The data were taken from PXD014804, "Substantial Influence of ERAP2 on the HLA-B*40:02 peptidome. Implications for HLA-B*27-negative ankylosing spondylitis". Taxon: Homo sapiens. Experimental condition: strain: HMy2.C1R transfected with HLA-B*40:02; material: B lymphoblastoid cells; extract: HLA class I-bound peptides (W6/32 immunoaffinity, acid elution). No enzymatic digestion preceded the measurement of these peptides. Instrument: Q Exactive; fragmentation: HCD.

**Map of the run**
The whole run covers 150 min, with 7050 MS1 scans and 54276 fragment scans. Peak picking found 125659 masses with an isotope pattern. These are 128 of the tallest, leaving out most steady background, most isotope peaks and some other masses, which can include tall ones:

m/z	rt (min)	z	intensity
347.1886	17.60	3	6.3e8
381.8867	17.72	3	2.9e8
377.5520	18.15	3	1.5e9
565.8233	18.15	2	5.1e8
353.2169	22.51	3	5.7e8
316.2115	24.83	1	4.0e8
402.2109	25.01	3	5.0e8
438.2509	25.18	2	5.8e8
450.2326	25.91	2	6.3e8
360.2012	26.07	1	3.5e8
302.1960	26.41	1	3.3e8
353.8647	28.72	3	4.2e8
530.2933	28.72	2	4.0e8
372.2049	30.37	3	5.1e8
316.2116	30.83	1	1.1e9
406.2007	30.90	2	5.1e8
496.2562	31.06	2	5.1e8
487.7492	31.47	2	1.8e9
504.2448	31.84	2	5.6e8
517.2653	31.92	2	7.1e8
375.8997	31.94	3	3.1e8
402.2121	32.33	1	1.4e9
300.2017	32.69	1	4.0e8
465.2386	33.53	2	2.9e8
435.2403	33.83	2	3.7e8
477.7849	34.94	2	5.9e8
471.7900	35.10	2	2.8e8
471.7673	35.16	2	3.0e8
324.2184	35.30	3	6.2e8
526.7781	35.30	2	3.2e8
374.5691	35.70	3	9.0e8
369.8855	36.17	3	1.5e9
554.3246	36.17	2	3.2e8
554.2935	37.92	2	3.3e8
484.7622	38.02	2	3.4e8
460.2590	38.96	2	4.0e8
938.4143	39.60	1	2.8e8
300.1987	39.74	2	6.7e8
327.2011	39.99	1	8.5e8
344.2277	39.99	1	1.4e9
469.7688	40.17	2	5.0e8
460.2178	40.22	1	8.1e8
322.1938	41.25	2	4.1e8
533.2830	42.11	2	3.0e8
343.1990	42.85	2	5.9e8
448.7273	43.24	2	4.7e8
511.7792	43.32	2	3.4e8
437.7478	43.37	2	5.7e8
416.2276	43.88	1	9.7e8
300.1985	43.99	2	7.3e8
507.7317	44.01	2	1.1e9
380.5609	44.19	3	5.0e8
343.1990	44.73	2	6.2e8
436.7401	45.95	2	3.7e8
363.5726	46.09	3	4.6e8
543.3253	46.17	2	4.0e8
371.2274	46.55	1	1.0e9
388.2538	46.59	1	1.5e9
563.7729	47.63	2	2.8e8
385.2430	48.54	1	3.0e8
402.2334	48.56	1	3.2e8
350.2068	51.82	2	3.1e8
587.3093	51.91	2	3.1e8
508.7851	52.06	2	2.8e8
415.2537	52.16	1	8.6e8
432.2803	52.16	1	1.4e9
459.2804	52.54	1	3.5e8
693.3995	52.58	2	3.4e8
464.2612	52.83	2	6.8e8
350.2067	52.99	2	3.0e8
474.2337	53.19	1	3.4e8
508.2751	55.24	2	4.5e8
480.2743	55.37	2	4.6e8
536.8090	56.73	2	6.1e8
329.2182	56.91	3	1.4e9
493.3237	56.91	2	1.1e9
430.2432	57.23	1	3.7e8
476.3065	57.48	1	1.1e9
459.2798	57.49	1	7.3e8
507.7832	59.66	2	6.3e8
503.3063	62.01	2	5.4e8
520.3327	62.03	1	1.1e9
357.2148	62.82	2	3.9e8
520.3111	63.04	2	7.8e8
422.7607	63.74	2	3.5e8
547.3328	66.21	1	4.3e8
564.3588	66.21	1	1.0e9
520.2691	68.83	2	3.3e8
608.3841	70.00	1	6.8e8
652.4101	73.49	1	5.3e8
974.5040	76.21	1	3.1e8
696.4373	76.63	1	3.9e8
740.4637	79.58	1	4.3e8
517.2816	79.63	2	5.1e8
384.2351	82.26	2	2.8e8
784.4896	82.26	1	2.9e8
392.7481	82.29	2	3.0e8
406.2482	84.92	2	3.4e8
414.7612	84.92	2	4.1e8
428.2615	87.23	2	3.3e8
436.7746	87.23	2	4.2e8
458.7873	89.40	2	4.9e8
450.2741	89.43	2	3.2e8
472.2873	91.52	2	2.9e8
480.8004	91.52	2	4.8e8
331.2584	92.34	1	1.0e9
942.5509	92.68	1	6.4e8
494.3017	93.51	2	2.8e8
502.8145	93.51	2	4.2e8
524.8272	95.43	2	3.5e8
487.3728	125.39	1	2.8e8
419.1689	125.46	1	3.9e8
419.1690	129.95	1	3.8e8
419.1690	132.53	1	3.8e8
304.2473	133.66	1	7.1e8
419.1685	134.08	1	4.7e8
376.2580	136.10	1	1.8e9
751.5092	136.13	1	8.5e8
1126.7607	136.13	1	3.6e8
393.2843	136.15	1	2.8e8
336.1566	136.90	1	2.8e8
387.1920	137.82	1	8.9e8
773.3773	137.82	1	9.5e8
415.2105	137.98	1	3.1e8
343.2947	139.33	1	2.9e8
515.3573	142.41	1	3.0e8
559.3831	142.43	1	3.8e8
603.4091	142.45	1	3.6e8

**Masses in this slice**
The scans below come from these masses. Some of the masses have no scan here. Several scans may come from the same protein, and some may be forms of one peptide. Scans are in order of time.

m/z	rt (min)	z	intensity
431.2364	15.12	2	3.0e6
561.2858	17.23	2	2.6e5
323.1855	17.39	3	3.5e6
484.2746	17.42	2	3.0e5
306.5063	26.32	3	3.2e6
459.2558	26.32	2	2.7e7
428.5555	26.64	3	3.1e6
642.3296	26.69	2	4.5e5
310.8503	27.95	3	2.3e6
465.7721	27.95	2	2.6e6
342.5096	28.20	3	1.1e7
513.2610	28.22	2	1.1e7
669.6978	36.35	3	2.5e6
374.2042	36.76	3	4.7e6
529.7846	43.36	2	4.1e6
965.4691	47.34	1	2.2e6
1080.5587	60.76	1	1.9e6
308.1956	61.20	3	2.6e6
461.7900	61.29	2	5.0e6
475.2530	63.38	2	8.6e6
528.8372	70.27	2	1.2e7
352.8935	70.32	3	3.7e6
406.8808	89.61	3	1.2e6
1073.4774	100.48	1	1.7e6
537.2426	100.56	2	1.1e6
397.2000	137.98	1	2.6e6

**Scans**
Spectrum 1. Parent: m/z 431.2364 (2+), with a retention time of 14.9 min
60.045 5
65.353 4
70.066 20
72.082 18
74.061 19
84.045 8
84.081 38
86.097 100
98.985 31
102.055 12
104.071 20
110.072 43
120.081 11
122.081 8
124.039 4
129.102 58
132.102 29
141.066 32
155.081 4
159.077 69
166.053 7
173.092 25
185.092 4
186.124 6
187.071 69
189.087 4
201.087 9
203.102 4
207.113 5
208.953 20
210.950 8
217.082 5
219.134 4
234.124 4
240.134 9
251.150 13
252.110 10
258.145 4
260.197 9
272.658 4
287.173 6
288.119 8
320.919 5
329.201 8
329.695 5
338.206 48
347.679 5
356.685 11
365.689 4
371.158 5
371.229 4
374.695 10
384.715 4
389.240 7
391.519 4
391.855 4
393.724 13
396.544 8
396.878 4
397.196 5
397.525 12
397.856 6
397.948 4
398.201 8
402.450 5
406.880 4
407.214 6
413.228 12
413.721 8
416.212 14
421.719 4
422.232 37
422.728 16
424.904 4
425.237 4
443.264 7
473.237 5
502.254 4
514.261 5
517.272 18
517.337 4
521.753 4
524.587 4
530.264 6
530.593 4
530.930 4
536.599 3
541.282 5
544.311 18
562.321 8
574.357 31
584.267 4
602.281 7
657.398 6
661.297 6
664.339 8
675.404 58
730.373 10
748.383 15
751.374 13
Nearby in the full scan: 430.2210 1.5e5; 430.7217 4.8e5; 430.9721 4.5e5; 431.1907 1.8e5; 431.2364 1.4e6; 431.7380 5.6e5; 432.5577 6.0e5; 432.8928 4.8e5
Identified fragments:
m/z 132.102: y1 +L
m/z 260.197: y2 +K
m/z 389.240: y3 +E
m/z 517.337: y4 +K
m/z 574.357: y5 +G
m/z 675.404: y6 +T
m/z 338.206: y6^2+
m/z 187.071: b2 +GE
m/z 288.119: b3 +T
m/z 473.237: b5 +GK
m/z 602.281: b6 +E
m/z 730.373: b7 +K
m/z 365.689: b7^2+
m/z 371.229: y3-H2O
m/z 657.398: y6-H2O
m/z 329.201: y6-H2O^2+
m/z 329.695: y6-NH3^2+
m/z 393.724: y7-H2O^2+
m/z 584.267: b6-H2O
m/z 356.685: b7-H2O^2+
m/z 159.077: a2
m/z 422.232: p-H2O^2+
m/z 422.728: p-NH3^2+
m/z 186.124: int(GK)
m/z 240.134: int(KE-H2O)
m/z 258.145: int(KE)
m/z 287.173: int(TGK)
m/z 416.212: int(ETGK)
m/z 443.264: int(GKEK)
m/z 74.061: imm. T
m/z 84.045: imm. E-H2O
m/z 84.081: imm. K-NH3
m/z 86.097: imm. L/I
m/z 102.055: imm. E
Candidate sequences:
1) GETGKEKL	99%

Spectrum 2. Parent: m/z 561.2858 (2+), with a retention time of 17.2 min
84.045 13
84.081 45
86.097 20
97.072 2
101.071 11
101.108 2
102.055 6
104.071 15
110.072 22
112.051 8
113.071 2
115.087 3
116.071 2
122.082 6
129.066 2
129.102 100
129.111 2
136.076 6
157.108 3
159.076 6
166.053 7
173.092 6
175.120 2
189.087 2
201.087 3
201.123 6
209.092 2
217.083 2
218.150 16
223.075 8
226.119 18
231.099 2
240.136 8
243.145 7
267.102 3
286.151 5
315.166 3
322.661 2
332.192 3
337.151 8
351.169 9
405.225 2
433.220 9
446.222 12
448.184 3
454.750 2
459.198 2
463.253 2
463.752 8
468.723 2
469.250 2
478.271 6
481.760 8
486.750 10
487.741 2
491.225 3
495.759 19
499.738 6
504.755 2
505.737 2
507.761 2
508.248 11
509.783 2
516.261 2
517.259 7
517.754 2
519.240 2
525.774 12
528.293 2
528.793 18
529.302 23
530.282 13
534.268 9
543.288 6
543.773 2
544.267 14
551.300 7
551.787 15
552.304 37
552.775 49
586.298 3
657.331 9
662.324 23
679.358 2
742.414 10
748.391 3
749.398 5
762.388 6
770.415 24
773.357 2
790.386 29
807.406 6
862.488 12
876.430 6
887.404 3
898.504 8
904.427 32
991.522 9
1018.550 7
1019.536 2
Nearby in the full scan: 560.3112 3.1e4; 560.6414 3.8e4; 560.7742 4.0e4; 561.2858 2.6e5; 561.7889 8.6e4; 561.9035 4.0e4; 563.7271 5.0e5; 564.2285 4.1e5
Identified fragments:
m/z 218.150: y2 +KA
m/z 332.192: y3 +N
m/z 286.151: b2 +RE
m/z 433.220: b3 +F
m/z 534.268: b4 +T
m/z 662.324: b5 +Q
m/z 790.386: b6 +Q
m/z 904.427: b7 +N
m/z 201.123: y2-NH3
m/z 315.166: y3-NH3
m/z 516.261: b4-H2O
m/z 322.661: b5-H2O^2+
m/z 773.357: b6-NH3
m/z 887.404: b7-NH3
m/z 507.761: b8-H2O^2+
m/z 508.248: b8-NH3^2+
m/z 405.225: a3
m/z 762.388: a6
m/z 876.430: a7
m/z 552.775: p-NH3^2+
m/z 84.045: imm. E-H2O
m/z 84.081: imm. K-NH3
m/z 101.071: imm. Q
m/z 101.108: imm. K
m/z 102.055: imm. E
Candidate sequences:
1) REFTQQNKA	90%
Another precursor seems to contribute: RETAQAIKGM[Oxidation] (2+), giving y1 166.053, y2 223.075, y3 351.169, b5 586.298, b6 657.331, b7 770.415, b8 898.504

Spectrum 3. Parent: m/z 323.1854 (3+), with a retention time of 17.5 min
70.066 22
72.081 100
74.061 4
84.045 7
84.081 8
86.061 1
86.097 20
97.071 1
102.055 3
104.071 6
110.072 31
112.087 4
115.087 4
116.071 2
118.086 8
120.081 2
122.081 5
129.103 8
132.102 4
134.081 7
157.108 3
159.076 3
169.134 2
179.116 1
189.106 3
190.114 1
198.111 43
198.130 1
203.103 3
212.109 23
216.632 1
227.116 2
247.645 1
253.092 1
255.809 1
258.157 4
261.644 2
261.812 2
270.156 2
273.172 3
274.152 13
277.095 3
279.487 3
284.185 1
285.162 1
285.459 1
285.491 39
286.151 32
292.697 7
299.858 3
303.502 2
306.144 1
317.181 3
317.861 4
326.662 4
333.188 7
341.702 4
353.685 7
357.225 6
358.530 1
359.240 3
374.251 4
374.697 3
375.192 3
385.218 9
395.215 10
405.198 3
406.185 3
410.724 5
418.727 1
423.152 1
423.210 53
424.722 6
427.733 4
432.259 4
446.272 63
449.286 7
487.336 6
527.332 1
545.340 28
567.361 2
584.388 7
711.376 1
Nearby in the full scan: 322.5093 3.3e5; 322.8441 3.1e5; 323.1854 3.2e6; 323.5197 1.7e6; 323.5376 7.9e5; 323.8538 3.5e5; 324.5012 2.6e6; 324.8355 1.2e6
Identified fragments:
m/z 132.102: y1 +L
m/z 359.240: y3 +RA
m/z 446.272: y4 +S
m/z 545.340: y5 +V
m/z 273.172: y5^2+
m/z 341.702: y6^2+ +H
m/z 286.151: b2 +RE
m/z 423.210: b3 +H
m/z 212.109: b3^2+
m/z 261.644: b4^2+ +V
m/z 418.727: b7^2+ +SRA
m/z 527.332: y5-H2O
m/z 333.188: y6-NH3^2+
m/z 405.198: b3-H2O
m/z 406.185: b3-NH3
m/z 203.103: b3-H2O^2+
m/z 374.697: b6-NH3^2+
m/z 258.157: a2
m/z 395.215: a3
m/z 317.181: p-H2O^3+
m/z 72.081: imm. V
m/z 84.045: imm. E-H2O
m/z 86.097: imm. L/I
m/z 102.055: imm. E
m/z 110.072: imm. H
m/z 112.087: imm. R-NH3
Candidate sequences:
1) REHVSRAL	99%

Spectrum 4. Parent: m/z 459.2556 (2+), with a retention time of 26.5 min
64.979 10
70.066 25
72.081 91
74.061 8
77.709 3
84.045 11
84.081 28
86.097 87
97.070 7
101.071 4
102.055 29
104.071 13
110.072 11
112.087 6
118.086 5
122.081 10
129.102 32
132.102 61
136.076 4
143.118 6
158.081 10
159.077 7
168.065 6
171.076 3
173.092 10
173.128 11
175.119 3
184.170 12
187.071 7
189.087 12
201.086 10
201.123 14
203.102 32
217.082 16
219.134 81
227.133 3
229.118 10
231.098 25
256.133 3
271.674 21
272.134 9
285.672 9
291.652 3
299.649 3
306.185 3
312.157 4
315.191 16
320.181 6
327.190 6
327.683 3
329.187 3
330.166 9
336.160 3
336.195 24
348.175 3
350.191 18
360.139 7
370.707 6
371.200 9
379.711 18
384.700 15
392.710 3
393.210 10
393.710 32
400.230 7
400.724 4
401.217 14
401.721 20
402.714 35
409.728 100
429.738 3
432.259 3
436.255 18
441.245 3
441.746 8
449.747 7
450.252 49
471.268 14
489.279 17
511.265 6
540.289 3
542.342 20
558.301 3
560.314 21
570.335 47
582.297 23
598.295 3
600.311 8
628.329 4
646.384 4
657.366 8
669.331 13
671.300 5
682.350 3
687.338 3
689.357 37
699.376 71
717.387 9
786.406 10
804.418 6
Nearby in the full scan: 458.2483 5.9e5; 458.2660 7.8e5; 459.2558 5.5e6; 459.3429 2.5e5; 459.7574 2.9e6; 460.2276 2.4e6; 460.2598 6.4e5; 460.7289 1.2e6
Identified fragments:
m/z 132.102: y1 +L
m/z 219.134: y2 +S
m/z 348.175: y3 +E
m/z 646.384: y6 +KAV
m/z 272.134: b2 +RD
m/z 400.230: b3 +K
m/z 471.268: b4 +A
m/z 570.335: b5 +V
m/z 285.672: b5^2+
m/z 699.376: b6 +E
m/z 350.191: b6^2+
m/z 786.406: b7 +S
m/z 393.710: b7^2+
m/z 201.123: y2-H2O
m/z 330.166: y3-H2O
m/z 227.133: b4-H2O^2+
m/z 682.350: b6-NH3
m/z 384.700: b7-H2O^2+
m/z 542.342: a5
m/z 450.252: p-H2O^2+
m/z 189.087: int(ES-CO)
m/z 217.082: int(ES)
m/z 229.118: int(VE)
m/z 72.081: imm. V
m/z 84.045: imm. E-H2O
m/z 84.081: imm. K-NH3
m/z 86.097: imm. L/I
m/z 102.055: imm. E
m/z 112.087: imm. R-NH3
Candidate sequences:
1) RDKAVESL	99%
Another precursor seems to contribute: TEEAGGRSL (2+), giving b2 231.098, b3 360.139, y4 432.259, y5 489.279, y6 560.314, y7 689.357

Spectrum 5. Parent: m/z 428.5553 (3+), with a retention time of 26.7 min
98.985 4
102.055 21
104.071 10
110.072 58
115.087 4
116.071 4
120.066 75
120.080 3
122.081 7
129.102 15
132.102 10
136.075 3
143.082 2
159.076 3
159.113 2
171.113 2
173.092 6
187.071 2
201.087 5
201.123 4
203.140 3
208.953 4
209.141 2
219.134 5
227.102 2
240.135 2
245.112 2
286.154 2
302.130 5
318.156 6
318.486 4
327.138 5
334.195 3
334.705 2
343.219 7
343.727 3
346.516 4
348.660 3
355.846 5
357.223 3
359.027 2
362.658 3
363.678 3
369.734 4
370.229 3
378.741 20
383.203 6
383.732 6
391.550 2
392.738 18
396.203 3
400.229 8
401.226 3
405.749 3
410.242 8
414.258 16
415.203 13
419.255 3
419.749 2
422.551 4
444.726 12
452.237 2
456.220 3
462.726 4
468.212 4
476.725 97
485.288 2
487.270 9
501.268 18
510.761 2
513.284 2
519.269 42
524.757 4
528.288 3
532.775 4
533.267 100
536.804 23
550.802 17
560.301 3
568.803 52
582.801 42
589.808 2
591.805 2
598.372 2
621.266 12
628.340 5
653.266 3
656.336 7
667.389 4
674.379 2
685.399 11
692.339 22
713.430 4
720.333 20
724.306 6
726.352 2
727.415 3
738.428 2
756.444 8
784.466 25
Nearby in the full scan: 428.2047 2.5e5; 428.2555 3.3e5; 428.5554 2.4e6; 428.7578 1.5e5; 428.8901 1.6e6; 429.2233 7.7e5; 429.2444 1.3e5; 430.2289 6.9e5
Identified fragments:
m/z 120.066: y1 +T
m/z 219.134: y2 +V
m/z 286.154: b2 +RE
m/z 726.352: b5 +M[Oxidation]HR
m/z 363.678: b5^2+
m/z 476.725: b7^2+ +PE
m/z 533.267: b8^2+ +L
m/z 582.801: b9^2+ +V
m/z 102.055: y1-H2O
m/z 201.123: y2-H2O
m/z 468.212: b7-NH3^2+
m/z 524.757: b8-NH3^2+
m/z 422.551: p-H2O^3+
m/z 227.102: int(PE)
m/z 383.203: int(RPE)
m/z 110.072: imm. H
Candidate sequences:
1) REM[Oxidation]HRPELVT	85%
2) something else	15%

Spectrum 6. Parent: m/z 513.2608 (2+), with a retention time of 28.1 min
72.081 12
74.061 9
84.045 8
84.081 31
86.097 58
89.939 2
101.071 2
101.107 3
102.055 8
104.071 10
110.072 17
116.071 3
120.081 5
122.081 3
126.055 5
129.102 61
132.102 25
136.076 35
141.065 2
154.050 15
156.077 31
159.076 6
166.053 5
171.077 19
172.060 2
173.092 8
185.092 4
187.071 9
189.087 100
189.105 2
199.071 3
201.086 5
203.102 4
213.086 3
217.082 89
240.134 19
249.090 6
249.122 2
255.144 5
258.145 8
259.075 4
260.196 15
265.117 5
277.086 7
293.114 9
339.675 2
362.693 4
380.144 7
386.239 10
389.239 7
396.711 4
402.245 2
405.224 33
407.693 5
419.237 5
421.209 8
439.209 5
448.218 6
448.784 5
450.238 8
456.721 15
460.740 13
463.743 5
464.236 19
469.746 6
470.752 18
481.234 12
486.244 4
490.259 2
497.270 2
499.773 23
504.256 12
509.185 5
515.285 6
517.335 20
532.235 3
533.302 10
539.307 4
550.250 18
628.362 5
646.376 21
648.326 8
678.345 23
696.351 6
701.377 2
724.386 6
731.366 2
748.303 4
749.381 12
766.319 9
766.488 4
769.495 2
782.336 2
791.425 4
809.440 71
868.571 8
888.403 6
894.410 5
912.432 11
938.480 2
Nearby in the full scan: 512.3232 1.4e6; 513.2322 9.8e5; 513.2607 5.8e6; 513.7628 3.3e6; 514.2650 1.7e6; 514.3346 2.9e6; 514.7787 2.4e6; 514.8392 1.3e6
Identified fragments:
m/z 132.102: y1 +L
m/z 260.196: y2 +K
m/z 389.239: y3 +E
m/z 517.335: y4 +K
m/z 646.376: y5 +E
m/z 809.440: y6 +Y
m/z 405.224: y6^2+
m/z 938.480: y7 +E
m/z 469.746: y7^2+
m/z 217.082: b2 +SE
m/z 380.144: b3 +Y
m/z 509.185: b4 +E
m/z 766.319: b6 +KE
m/z 894.410: b7 +K
m/z 628.362: y5-H2O
m/z 791.425: y6-H2O
m/z 396.711: y6-NH3^2+
m/z 460.740: y7-H2O^2+
m/z 199.071: b2-H2O
m/z 189.087: a2
m/z 504.256: p-H2O^2+
m/z 240.134: int(EK-H2O)
m/z 258.145: int(EK)
m/z 265.117: int(EY-CO)
m/z 293.114: int(EY)
m/z 386.239: int(KEK)
m/z 421.209: int(YEK)
m/z 515.285: int(EKEK)
m/z 550.250: int(EYEK)
m/z 84.045: imm. E-H2O
m/z 84.081: imm. K-NH3
m/z 86.097: imm. L/I
m/z 101.107: imm. K
m/z 102.055: imm. E
m/z 136.076: imm. Y
Candidate sequences:
1) SEYEKEKL	99%

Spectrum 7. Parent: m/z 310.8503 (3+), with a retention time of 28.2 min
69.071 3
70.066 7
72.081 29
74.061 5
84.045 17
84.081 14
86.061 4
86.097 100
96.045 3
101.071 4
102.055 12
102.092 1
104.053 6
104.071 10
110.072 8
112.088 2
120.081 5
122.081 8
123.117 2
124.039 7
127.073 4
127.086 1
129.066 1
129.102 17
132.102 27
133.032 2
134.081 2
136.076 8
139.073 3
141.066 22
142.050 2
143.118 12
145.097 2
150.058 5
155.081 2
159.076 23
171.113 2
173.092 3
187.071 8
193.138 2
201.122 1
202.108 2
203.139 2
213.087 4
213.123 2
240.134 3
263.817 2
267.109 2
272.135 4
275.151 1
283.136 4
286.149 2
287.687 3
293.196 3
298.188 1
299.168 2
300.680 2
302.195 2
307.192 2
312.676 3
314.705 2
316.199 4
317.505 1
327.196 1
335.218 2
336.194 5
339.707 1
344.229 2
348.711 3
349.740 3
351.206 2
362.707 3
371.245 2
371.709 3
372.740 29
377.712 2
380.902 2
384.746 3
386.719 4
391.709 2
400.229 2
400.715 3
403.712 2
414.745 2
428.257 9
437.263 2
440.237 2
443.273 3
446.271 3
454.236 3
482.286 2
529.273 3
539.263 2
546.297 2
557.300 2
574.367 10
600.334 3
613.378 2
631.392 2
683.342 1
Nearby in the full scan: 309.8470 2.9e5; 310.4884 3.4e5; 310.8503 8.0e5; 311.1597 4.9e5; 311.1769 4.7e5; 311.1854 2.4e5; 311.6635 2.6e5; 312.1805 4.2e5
Identified fragments:
m/z 132.102: y1 +L
m/z 203.139: y2 +A
m/z 446.271: y4 +RS
m/z 574.367: y5 +K
m/z 287.687: y5^2+
m/z 344.229: y6^2+ +L
m/z 372.740: y7^2+ +G
m/z 437.263: y8^2+ +E
m/z 187.071: b2 +GE
m/z 400.229: b8^2+
m/z 428.257: y4-H2O
m/z 312.676: b6-NH3^2+
m/z 391.709: b8-NH3^2+
m/z 159.076: a2
m/z 443.273: int(KRSA)
m/z 84.045: imm. E-H2O
m/z 84.081: imm. K-NH3
m/z 86.097: imm. L/I
m/z 102.055: imm. E
m/z 112.088: imm. R-NH3
Candidate sequences:
1) GEGLKRSAL	98%

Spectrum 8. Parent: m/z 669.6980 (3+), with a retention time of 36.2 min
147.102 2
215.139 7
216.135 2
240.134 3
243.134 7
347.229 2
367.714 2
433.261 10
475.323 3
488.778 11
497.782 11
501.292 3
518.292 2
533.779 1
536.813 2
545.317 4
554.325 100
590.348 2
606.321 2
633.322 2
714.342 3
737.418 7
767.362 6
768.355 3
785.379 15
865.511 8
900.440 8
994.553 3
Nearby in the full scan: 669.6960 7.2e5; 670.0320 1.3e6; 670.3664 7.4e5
Identified fragments: none
Candidate sequences: none found

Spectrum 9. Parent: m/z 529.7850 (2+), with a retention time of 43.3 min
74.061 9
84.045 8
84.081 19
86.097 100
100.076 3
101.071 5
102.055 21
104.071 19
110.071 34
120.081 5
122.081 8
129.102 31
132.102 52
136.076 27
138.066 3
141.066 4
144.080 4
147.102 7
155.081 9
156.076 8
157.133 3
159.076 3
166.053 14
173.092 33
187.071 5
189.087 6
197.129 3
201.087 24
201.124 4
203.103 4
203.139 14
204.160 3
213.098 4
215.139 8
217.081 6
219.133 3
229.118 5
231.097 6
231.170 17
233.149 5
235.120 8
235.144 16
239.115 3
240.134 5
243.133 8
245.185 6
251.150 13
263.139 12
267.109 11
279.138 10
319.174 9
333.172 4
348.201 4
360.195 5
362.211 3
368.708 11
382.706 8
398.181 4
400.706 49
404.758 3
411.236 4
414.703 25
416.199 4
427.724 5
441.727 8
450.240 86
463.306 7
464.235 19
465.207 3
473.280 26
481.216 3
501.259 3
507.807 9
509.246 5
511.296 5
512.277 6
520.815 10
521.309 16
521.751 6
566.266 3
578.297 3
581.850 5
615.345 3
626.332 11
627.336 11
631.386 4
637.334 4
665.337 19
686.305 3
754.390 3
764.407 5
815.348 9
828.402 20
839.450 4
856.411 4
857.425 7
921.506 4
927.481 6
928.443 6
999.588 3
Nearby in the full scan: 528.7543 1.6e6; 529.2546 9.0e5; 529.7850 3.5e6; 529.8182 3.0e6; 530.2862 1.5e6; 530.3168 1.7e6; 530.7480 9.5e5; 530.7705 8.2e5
Identified fragments:
m/z 132.102: y1 +L
m/z 231.170: y2 +V
m/z 921.506: y8
m/z 267.109: b2 +HE
m/z 509.246: b4 +NK
m/z 566.266: b5 +G
m/z 665.337: b6 +V
m/z 333.172: b6^2+
m/z 828.402: b7 +Y
m/z 414.703: b7^2+
m/z 464.235: b8^2+ +V
m/z 239.115: a2
m/z 84.045: imm. E-H2O
m/z 84.081: imm. K-NH3
m/z 86.097: imm. L/I
m/z 102.055: imm. E
m/z 110.071: imm. H
m/z 136.076: imm. Y
Candidate sequences:
1) HENKGVYVL	99%

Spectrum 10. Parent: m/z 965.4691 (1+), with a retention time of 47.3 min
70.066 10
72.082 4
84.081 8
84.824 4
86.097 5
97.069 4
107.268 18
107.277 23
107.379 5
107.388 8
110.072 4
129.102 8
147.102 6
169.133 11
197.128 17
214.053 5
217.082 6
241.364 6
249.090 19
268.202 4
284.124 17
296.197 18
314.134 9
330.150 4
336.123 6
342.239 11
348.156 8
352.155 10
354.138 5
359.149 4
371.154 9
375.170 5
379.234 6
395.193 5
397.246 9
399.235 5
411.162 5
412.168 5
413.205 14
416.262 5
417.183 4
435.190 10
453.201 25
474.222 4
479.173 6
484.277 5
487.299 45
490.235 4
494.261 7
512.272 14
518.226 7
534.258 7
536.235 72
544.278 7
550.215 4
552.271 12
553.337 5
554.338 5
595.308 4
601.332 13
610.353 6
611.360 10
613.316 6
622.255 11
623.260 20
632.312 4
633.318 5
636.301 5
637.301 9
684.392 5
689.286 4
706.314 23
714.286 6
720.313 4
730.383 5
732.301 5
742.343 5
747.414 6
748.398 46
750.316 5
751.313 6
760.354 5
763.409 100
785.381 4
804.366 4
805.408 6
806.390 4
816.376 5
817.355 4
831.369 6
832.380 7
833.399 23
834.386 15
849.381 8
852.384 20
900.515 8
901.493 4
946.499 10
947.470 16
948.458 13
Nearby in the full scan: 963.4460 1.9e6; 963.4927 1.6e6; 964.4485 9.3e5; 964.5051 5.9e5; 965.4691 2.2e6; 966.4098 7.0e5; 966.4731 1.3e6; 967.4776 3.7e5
Identified fragments:
m/z 416.262: y3 +RQL
m/z 487.299: y4 +A
m/z 763.409: y6 +FE
m/z 479.173: b4
m/z 550.215: b5 +A
m/z 706.314: b6 +R
m/z 689.286: b6-NH3
m/z 817.355: b7-NH3
m/z 348.156: int(FEA)
m/z 86.097: imm. L/I
Candidate sequences:
1) SDFEARQL	99%

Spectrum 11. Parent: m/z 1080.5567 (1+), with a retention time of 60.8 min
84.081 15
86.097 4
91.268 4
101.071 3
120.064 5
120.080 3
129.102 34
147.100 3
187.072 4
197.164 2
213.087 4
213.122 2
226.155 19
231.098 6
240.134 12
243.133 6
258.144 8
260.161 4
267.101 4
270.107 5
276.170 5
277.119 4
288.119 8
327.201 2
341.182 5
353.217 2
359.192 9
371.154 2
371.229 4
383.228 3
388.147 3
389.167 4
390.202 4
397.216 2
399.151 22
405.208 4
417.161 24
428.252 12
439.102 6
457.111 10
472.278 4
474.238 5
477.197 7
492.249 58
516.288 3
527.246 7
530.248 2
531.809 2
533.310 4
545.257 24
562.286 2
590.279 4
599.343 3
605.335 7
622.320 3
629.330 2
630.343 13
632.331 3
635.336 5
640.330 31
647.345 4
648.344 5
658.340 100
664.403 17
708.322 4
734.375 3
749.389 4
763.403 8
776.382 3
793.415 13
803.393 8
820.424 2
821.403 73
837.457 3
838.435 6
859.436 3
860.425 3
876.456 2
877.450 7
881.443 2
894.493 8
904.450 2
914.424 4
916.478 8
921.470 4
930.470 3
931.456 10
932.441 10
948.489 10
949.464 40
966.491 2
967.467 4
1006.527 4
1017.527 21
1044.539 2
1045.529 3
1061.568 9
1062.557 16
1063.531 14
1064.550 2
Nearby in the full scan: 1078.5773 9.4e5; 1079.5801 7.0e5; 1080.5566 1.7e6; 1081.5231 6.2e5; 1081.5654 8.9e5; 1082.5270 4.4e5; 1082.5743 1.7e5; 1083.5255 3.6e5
Identified fragments:
m/z 260.161: y2 +QL
m/z 664.403: y5 +KLY
m/z 894.493: y7 +TE
m/z 187.072: b2 +GE
m/z 288.119: b3 +T
m/z 417.161: b4 +E
m/z 545.257: b5 +K
m/z 658.340: b6 +L
m/z 821.403: b7 +Y
m/z 949.464: b8 +Q
m/z 399.151: b4-H2O
m/z 527.246: b5-H2O
m/z 640.330: b6-H2O
m/z 803.393: b7-H2O
m/z 931.456: b8-H2O
m/z 932.441: b8-NH3
m/z 389.167: a4
m/z 630.343: a6
m/z 793.415: a7
m/z 921.470: a8
m/z 1063.531: p-NH3
m/z 213.087: int(ET-H2O)
m/z 231.098: int(ET)
m/z 240.134: int(EK-H2O)
m/z 258.144: int(EK)
m/z 341.182: int(TEK-H2O)
m/z 353.217: int(EKL-H2O)
m/z 359.192: int(TEK)
m/z 371.229: int(EKL)
m/z 472.278: int(TEKL)
m/z 533.310: int(KLYQ)
m/z 84.081: imm. K-NH3
m/z 86.097: imm. L/I
m/z 101.071: imm. Q
Candidate sequences:
1) GETEKLYQL	99%

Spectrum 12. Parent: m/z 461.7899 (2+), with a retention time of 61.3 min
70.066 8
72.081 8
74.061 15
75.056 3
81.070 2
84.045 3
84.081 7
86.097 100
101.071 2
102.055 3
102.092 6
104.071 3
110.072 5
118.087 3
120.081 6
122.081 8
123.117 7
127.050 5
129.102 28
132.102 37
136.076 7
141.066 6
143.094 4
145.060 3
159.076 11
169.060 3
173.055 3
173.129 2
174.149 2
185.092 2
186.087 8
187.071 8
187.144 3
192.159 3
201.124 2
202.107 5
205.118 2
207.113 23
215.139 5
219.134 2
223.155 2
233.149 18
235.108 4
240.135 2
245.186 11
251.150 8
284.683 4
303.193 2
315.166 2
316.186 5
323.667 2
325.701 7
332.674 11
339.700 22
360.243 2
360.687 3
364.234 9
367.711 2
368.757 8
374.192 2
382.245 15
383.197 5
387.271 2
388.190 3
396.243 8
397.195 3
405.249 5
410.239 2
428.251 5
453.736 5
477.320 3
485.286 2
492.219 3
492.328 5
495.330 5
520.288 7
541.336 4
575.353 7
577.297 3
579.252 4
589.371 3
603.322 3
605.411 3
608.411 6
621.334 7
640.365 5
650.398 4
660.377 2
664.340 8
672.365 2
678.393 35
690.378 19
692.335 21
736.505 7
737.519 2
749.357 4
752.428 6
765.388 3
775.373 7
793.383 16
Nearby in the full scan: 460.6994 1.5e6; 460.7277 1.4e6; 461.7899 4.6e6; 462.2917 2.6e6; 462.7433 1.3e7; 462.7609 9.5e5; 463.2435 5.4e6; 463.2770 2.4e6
Identified fragments:
m/z 132.102: y1 +L
m/z 245.186: y2 +I
m/z 382.245: y3 +H
m/z 495.330: y4 +L
m/z 608.411: y5 +I
m/z 736.505: y6 +K
m/z 368.757: y6^2+
m/z 187.071: b2 +GE
m/z 315.166: b3 +K
m/z 428.251: b4 +I
m/z 541.336: b5 +L
m/z 678.393: b6 +H
m/z 339.700: b6^2+
m/z 396.243: b7^2+ +I
m/z 364.234: y3-H2O
m/z 477.320: y4-H2O
m/z 360.243: y6-NH3^2+
m/z 169.060: b2-H2O
m/z 410.239: b4-H2O
m/z 660.377: b6-H2O
m/z 159.076: a2
m/z 650.398: a6
m/z 492.328: int(KILH)
m/z 84.045: imm. E-H2O
m/z 84.081: imm. K-NH3
m/z 86.097: imm. L/I
m/z 102.055: imm. E
m/z 110.072: imm. H
Candidate sequences:
1) GEKILHIL	99%

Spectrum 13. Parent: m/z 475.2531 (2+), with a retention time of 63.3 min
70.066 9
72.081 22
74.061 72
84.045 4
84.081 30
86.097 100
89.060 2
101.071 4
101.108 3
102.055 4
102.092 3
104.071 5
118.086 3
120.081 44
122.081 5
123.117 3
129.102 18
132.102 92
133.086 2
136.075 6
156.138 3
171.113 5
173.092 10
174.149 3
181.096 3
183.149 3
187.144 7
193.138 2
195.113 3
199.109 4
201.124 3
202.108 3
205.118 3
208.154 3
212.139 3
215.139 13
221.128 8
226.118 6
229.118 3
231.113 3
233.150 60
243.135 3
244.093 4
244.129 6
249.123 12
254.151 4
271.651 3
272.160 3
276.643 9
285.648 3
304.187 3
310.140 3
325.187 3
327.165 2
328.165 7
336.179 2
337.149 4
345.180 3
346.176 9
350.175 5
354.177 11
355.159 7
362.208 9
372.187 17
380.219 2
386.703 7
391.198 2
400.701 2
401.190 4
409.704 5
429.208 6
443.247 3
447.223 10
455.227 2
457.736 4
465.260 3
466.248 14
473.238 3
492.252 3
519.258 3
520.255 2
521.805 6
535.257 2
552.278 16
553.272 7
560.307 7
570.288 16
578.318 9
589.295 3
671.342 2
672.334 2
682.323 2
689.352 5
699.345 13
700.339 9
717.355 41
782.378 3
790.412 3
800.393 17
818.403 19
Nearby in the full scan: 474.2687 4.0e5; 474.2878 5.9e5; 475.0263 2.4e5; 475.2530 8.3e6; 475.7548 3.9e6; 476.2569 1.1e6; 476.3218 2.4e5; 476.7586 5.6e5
Identified fragments:
m/z 132.102: y1 +L
m/z 233.150: y2 +T
m/z 380.219: y3 +F
m/z 578.318: y5 +PT
m/z 244.129: b2 +KD
m/z 372.187: b3 +Q
m/z 570.288: b5 +PT
m/z 285.648: b5^2+
m/z 717.355: b6 +F
m/z 818.403: b7 +T
m/z 409.704: b7^2+
m/z 215.139: y2-H2O
m/z 362.208: y3-H2O
m/z 560.307: y5-H2O
m/z 689.352: y6-NH3
m/z 226.118: b2-H2O
m/z 354.177: b3-H2O
m/z 355.159: b3-NH3
m/z 552.278: b5-H2O
m/z 276.643: b5-H2O^2+
m/z 699.345: b6-H2O
m/z 350.175: b6-H2O^2+
m/z 800.393: b7-H2O
m/z 400.701: b7-H2O^2+
m/z 401.190: b7-NH3^2+
m/z 101.108: a1
m/z 790.412: a7
m/z 466.248: p-H2O^2+
m/z 171.113: int(PT-CO)
m/z 181.096: int(PT-H2O)
m/z 199.109: int(PT)
m/z 221.128: int(TF-CO)
m/z 231.113: int(TF-H2O)
m/z 244.093: int(DQ)
m/z 249.123: int(TF)
m/z 327.165: int(QPT)
m/z 328.165: int(PTF-H2O)
m/z 346.176: int(PTF)
m/z 447.223: int(PTFT)
m/z 70.066: imm. P
m/z 74.061: imm. T
m/z 84.045: imm. Q-NH3
m/z 84.081: imm. K-NH3
m/z 86.097: imm. L/I
m/z 101.071: imm. Q
m/z 120.081: imm. F
Candidate sequences:
1) KDQPTFTL	99%

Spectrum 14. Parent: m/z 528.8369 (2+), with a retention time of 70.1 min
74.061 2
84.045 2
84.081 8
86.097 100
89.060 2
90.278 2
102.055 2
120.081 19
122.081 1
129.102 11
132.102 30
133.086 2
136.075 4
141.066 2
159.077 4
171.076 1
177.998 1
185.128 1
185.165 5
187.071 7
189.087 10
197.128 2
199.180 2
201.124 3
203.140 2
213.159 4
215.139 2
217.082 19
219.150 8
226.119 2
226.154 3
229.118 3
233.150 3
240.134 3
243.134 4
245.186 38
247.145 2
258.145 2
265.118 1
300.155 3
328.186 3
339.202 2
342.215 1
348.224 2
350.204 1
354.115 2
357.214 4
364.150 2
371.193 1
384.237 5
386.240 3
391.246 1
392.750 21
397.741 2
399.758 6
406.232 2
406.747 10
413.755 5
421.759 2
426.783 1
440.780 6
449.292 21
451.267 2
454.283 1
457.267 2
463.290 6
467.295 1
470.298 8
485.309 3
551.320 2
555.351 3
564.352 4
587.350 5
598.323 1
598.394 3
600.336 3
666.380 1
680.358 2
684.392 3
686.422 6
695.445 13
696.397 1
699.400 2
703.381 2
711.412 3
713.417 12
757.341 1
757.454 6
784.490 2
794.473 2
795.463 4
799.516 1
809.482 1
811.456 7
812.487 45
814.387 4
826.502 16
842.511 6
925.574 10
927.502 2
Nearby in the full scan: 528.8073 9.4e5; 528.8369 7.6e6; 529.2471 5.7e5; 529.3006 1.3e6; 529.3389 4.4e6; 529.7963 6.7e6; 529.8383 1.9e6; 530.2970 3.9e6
Identified fragments:
m/z 132.102: y1 +L
m/z 245.186: y2 +L
m/z 258.145: b2 +KE
m/z 386.240: b3 +K
m/z 485.309: b4 +V
m/z 600.336: b5 +D
m/z 713.417: b6 +L
m/z 357.214: b6^2+
m/z 812.487: b7 +V
m/z 406.747: b7^2+
m/z 925.574: b8 +L
m/z 463.290: b8^2+
m/z 240.134: b2-H2O
m/z 467.295: b4-H2O
m/z 696.397: b6-NH3
m/z 794.473: b7-H2O
m/z 795.463: b7-NH3
m/z 397.741: b7-H2O^2+
m/z 454.283: b8-H2O^2+
m/z 784.490: a7
m/z 185.165: int(LV-CO)
m/z 201.124: int(DL-CO)
m/z 213.159: int(LV)
m/z 229.118: int(DL)
m/z 328.186: int(VDL)
m/z 84.045: imm. E-H2O
m/z 84.081: imm. K-NH3
m/z 86.097: imm. L/I
m/z 102.055: imm. E
Candidate sequences:
1) KEKVDLVLL	99%
Another precursor seems to contribute: SEFPKPQIL (2+), giving b2 217.082, b3 364.150, y4 470.298, y5 598.394, y6 695.445, y7 842.511

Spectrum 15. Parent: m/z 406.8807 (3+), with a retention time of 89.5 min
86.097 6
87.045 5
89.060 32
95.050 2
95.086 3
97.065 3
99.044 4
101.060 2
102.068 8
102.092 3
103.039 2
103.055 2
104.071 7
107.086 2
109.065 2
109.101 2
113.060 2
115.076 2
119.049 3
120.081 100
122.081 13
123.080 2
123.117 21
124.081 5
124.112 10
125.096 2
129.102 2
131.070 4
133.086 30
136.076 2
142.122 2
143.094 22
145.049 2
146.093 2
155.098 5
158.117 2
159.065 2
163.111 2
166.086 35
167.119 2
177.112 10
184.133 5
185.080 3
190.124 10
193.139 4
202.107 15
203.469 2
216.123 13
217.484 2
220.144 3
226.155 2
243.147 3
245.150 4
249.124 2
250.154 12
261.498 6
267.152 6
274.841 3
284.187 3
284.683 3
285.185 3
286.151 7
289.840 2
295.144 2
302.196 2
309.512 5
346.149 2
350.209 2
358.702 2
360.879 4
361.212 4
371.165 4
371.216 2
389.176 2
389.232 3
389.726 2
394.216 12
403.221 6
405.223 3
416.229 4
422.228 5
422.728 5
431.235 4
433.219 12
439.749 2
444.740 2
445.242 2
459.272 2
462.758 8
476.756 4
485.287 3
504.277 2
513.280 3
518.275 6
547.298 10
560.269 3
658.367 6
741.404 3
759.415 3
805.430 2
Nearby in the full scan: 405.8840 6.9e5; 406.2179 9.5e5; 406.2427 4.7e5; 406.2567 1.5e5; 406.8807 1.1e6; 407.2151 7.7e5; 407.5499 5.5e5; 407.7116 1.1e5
Identified fragments:
m/z 166.086: y1 +F
m/z 286.151: b2 +RE
m/z 433.219: b3 +F
m/z 658.367: b5 +PK
m/z 805.430: b6 +F
m/z 403.221: b6^2+
m/z 476.756: b7^2+ +F
m/z 249.124: y2-H2O
m/z 394.216: b6-H2O^2+
m/z 518.275: b8-H2O^2+
m/z 405.223: a3
m/z 120.081: imm. F
Candidate sequences:
1) REFPKFFTF	99%

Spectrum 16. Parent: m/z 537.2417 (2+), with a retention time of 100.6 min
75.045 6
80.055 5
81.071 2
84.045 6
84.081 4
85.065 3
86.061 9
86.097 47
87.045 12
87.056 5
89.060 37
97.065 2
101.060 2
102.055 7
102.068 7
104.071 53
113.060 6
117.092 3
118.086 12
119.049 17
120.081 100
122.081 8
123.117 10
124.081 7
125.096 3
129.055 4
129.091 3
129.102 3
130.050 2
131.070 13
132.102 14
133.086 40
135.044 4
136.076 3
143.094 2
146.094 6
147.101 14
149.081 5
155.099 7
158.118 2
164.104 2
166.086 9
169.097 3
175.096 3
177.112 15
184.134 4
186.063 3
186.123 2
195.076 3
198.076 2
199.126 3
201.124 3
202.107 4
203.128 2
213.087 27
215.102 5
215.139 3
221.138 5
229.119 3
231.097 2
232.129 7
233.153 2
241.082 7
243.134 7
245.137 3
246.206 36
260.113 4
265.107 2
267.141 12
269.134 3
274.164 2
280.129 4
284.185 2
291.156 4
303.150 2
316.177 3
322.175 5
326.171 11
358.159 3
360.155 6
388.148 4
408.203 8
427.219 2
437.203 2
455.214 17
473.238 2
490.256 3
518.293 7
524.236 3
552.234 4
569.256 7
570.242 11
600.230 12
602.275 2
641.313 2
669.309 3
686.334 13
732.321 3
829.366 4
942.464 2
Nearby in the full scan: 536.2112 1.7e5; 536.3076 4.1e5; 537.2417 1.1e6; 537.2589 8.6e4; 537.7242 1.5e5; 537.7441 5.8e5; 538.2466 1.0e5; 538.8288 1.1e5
Identified fragments:
m/z 118.086: y1 +V
m/z 232.129: y2 +N
m/z 686.334: y6
m/z 241.082: b2 +[Gln->pyro-Glu]-QE
m/z 388.148: b3 +F
m/z 600.230: b5 +PD
m/z 215.102: y2-NH3
m/z 669.309: y6-NH3
m/z 84.045: a1
m/z 213.087: a2
m/z 360.155: a3
m/z 326.171: int(PDL)
m/z 358.159: int(DLE)
m/z 455.214: int(PDLE)
m/z 473.238: int(FPDL)
m/z 569.256: int(PDLEN)
m/z 86.097: imm. L/I
m/z 87.056: imm. N
m/z 102.055: imm. E
m/z 120.081: imm. F
Candidate sequences:
1) [Gln->pyro-Glu]-QEFPDLENV	90%

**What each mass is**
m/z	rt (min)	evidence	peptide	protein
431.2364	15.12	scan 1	GETGKEKL	RPS11
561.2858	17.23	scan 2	REFTQQNKA	ACACA
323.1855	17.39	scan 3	REHVSRAL	TRIB1
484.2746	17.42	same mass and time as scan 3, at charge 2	REHVSRAL	TRIB1
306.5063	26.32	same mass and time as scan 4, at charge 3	RDKAVESL	PPP2R1B (or a close relative)
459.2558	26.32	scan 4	RDKAVESL	PPP2R1B (or a close relative)
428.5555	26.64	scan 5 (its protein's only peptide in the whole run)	REM[Oxidation]HRPELVT	NAA25 (rests on one peptide)
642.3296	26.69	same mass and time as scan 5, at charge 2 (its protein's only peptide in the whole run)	REM[Oxidation]HRPELVT	NAA25 (rests on one peptide)
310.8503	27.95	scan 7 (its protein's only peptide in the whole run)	GEGLKRSAL	IQSEC1 (rests on one peptide)
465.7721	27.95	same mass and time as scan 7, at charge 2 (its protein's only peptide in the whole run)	GEGLKRSAL	IQSEC1 (rests on one peptide)
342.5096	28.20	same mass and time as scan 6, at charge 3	SEYEKEKL	HSPD1
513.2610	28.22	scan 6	SEYEKEKL	HSPD1
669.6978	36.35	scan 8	not assigned	-
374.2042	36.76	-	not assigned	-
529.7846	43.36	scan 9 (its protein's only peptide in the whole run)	HENKGVYVL	IVD (rests on one peptide)
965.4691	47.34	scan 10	SDFEARQL	RNF44
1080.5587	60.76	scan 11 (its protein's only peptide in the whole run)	GETEKLYQL	RMDN1 (rests on one peptide)
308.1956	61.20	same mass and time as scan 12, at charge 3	GEKILHIL	ACTR10
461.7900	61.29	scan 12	GEKILHIL	ACTR10
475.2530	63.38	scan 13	KDQPTFTL	AKIRIN1
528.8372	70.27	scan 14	KEKVDLVLL	ETFB
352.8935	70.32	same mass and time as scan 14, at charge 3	KEKVDLVLL	ETFB
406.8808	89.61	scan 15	REFPKFFTF	ACACA
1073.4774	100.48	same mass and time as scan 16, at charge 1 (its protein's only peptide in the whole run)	[Gln->pyro-Glu]-QEFPDLENV	DNASE2 (rests on one peptide)
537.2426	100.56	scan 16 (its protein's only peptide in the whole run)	[Gln->pyro-Glu]-QEFPDLENV	DNASE2 (rests on one peptide)
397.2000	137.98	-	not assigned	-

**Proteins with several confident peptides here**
- Scans 2 and 15: 2 peptides of Acetyl-CoA carboxylase 1 (ACACA, Q13085). These scans cover residues 1309-1317 and 1350-1358 of its 2346 residues.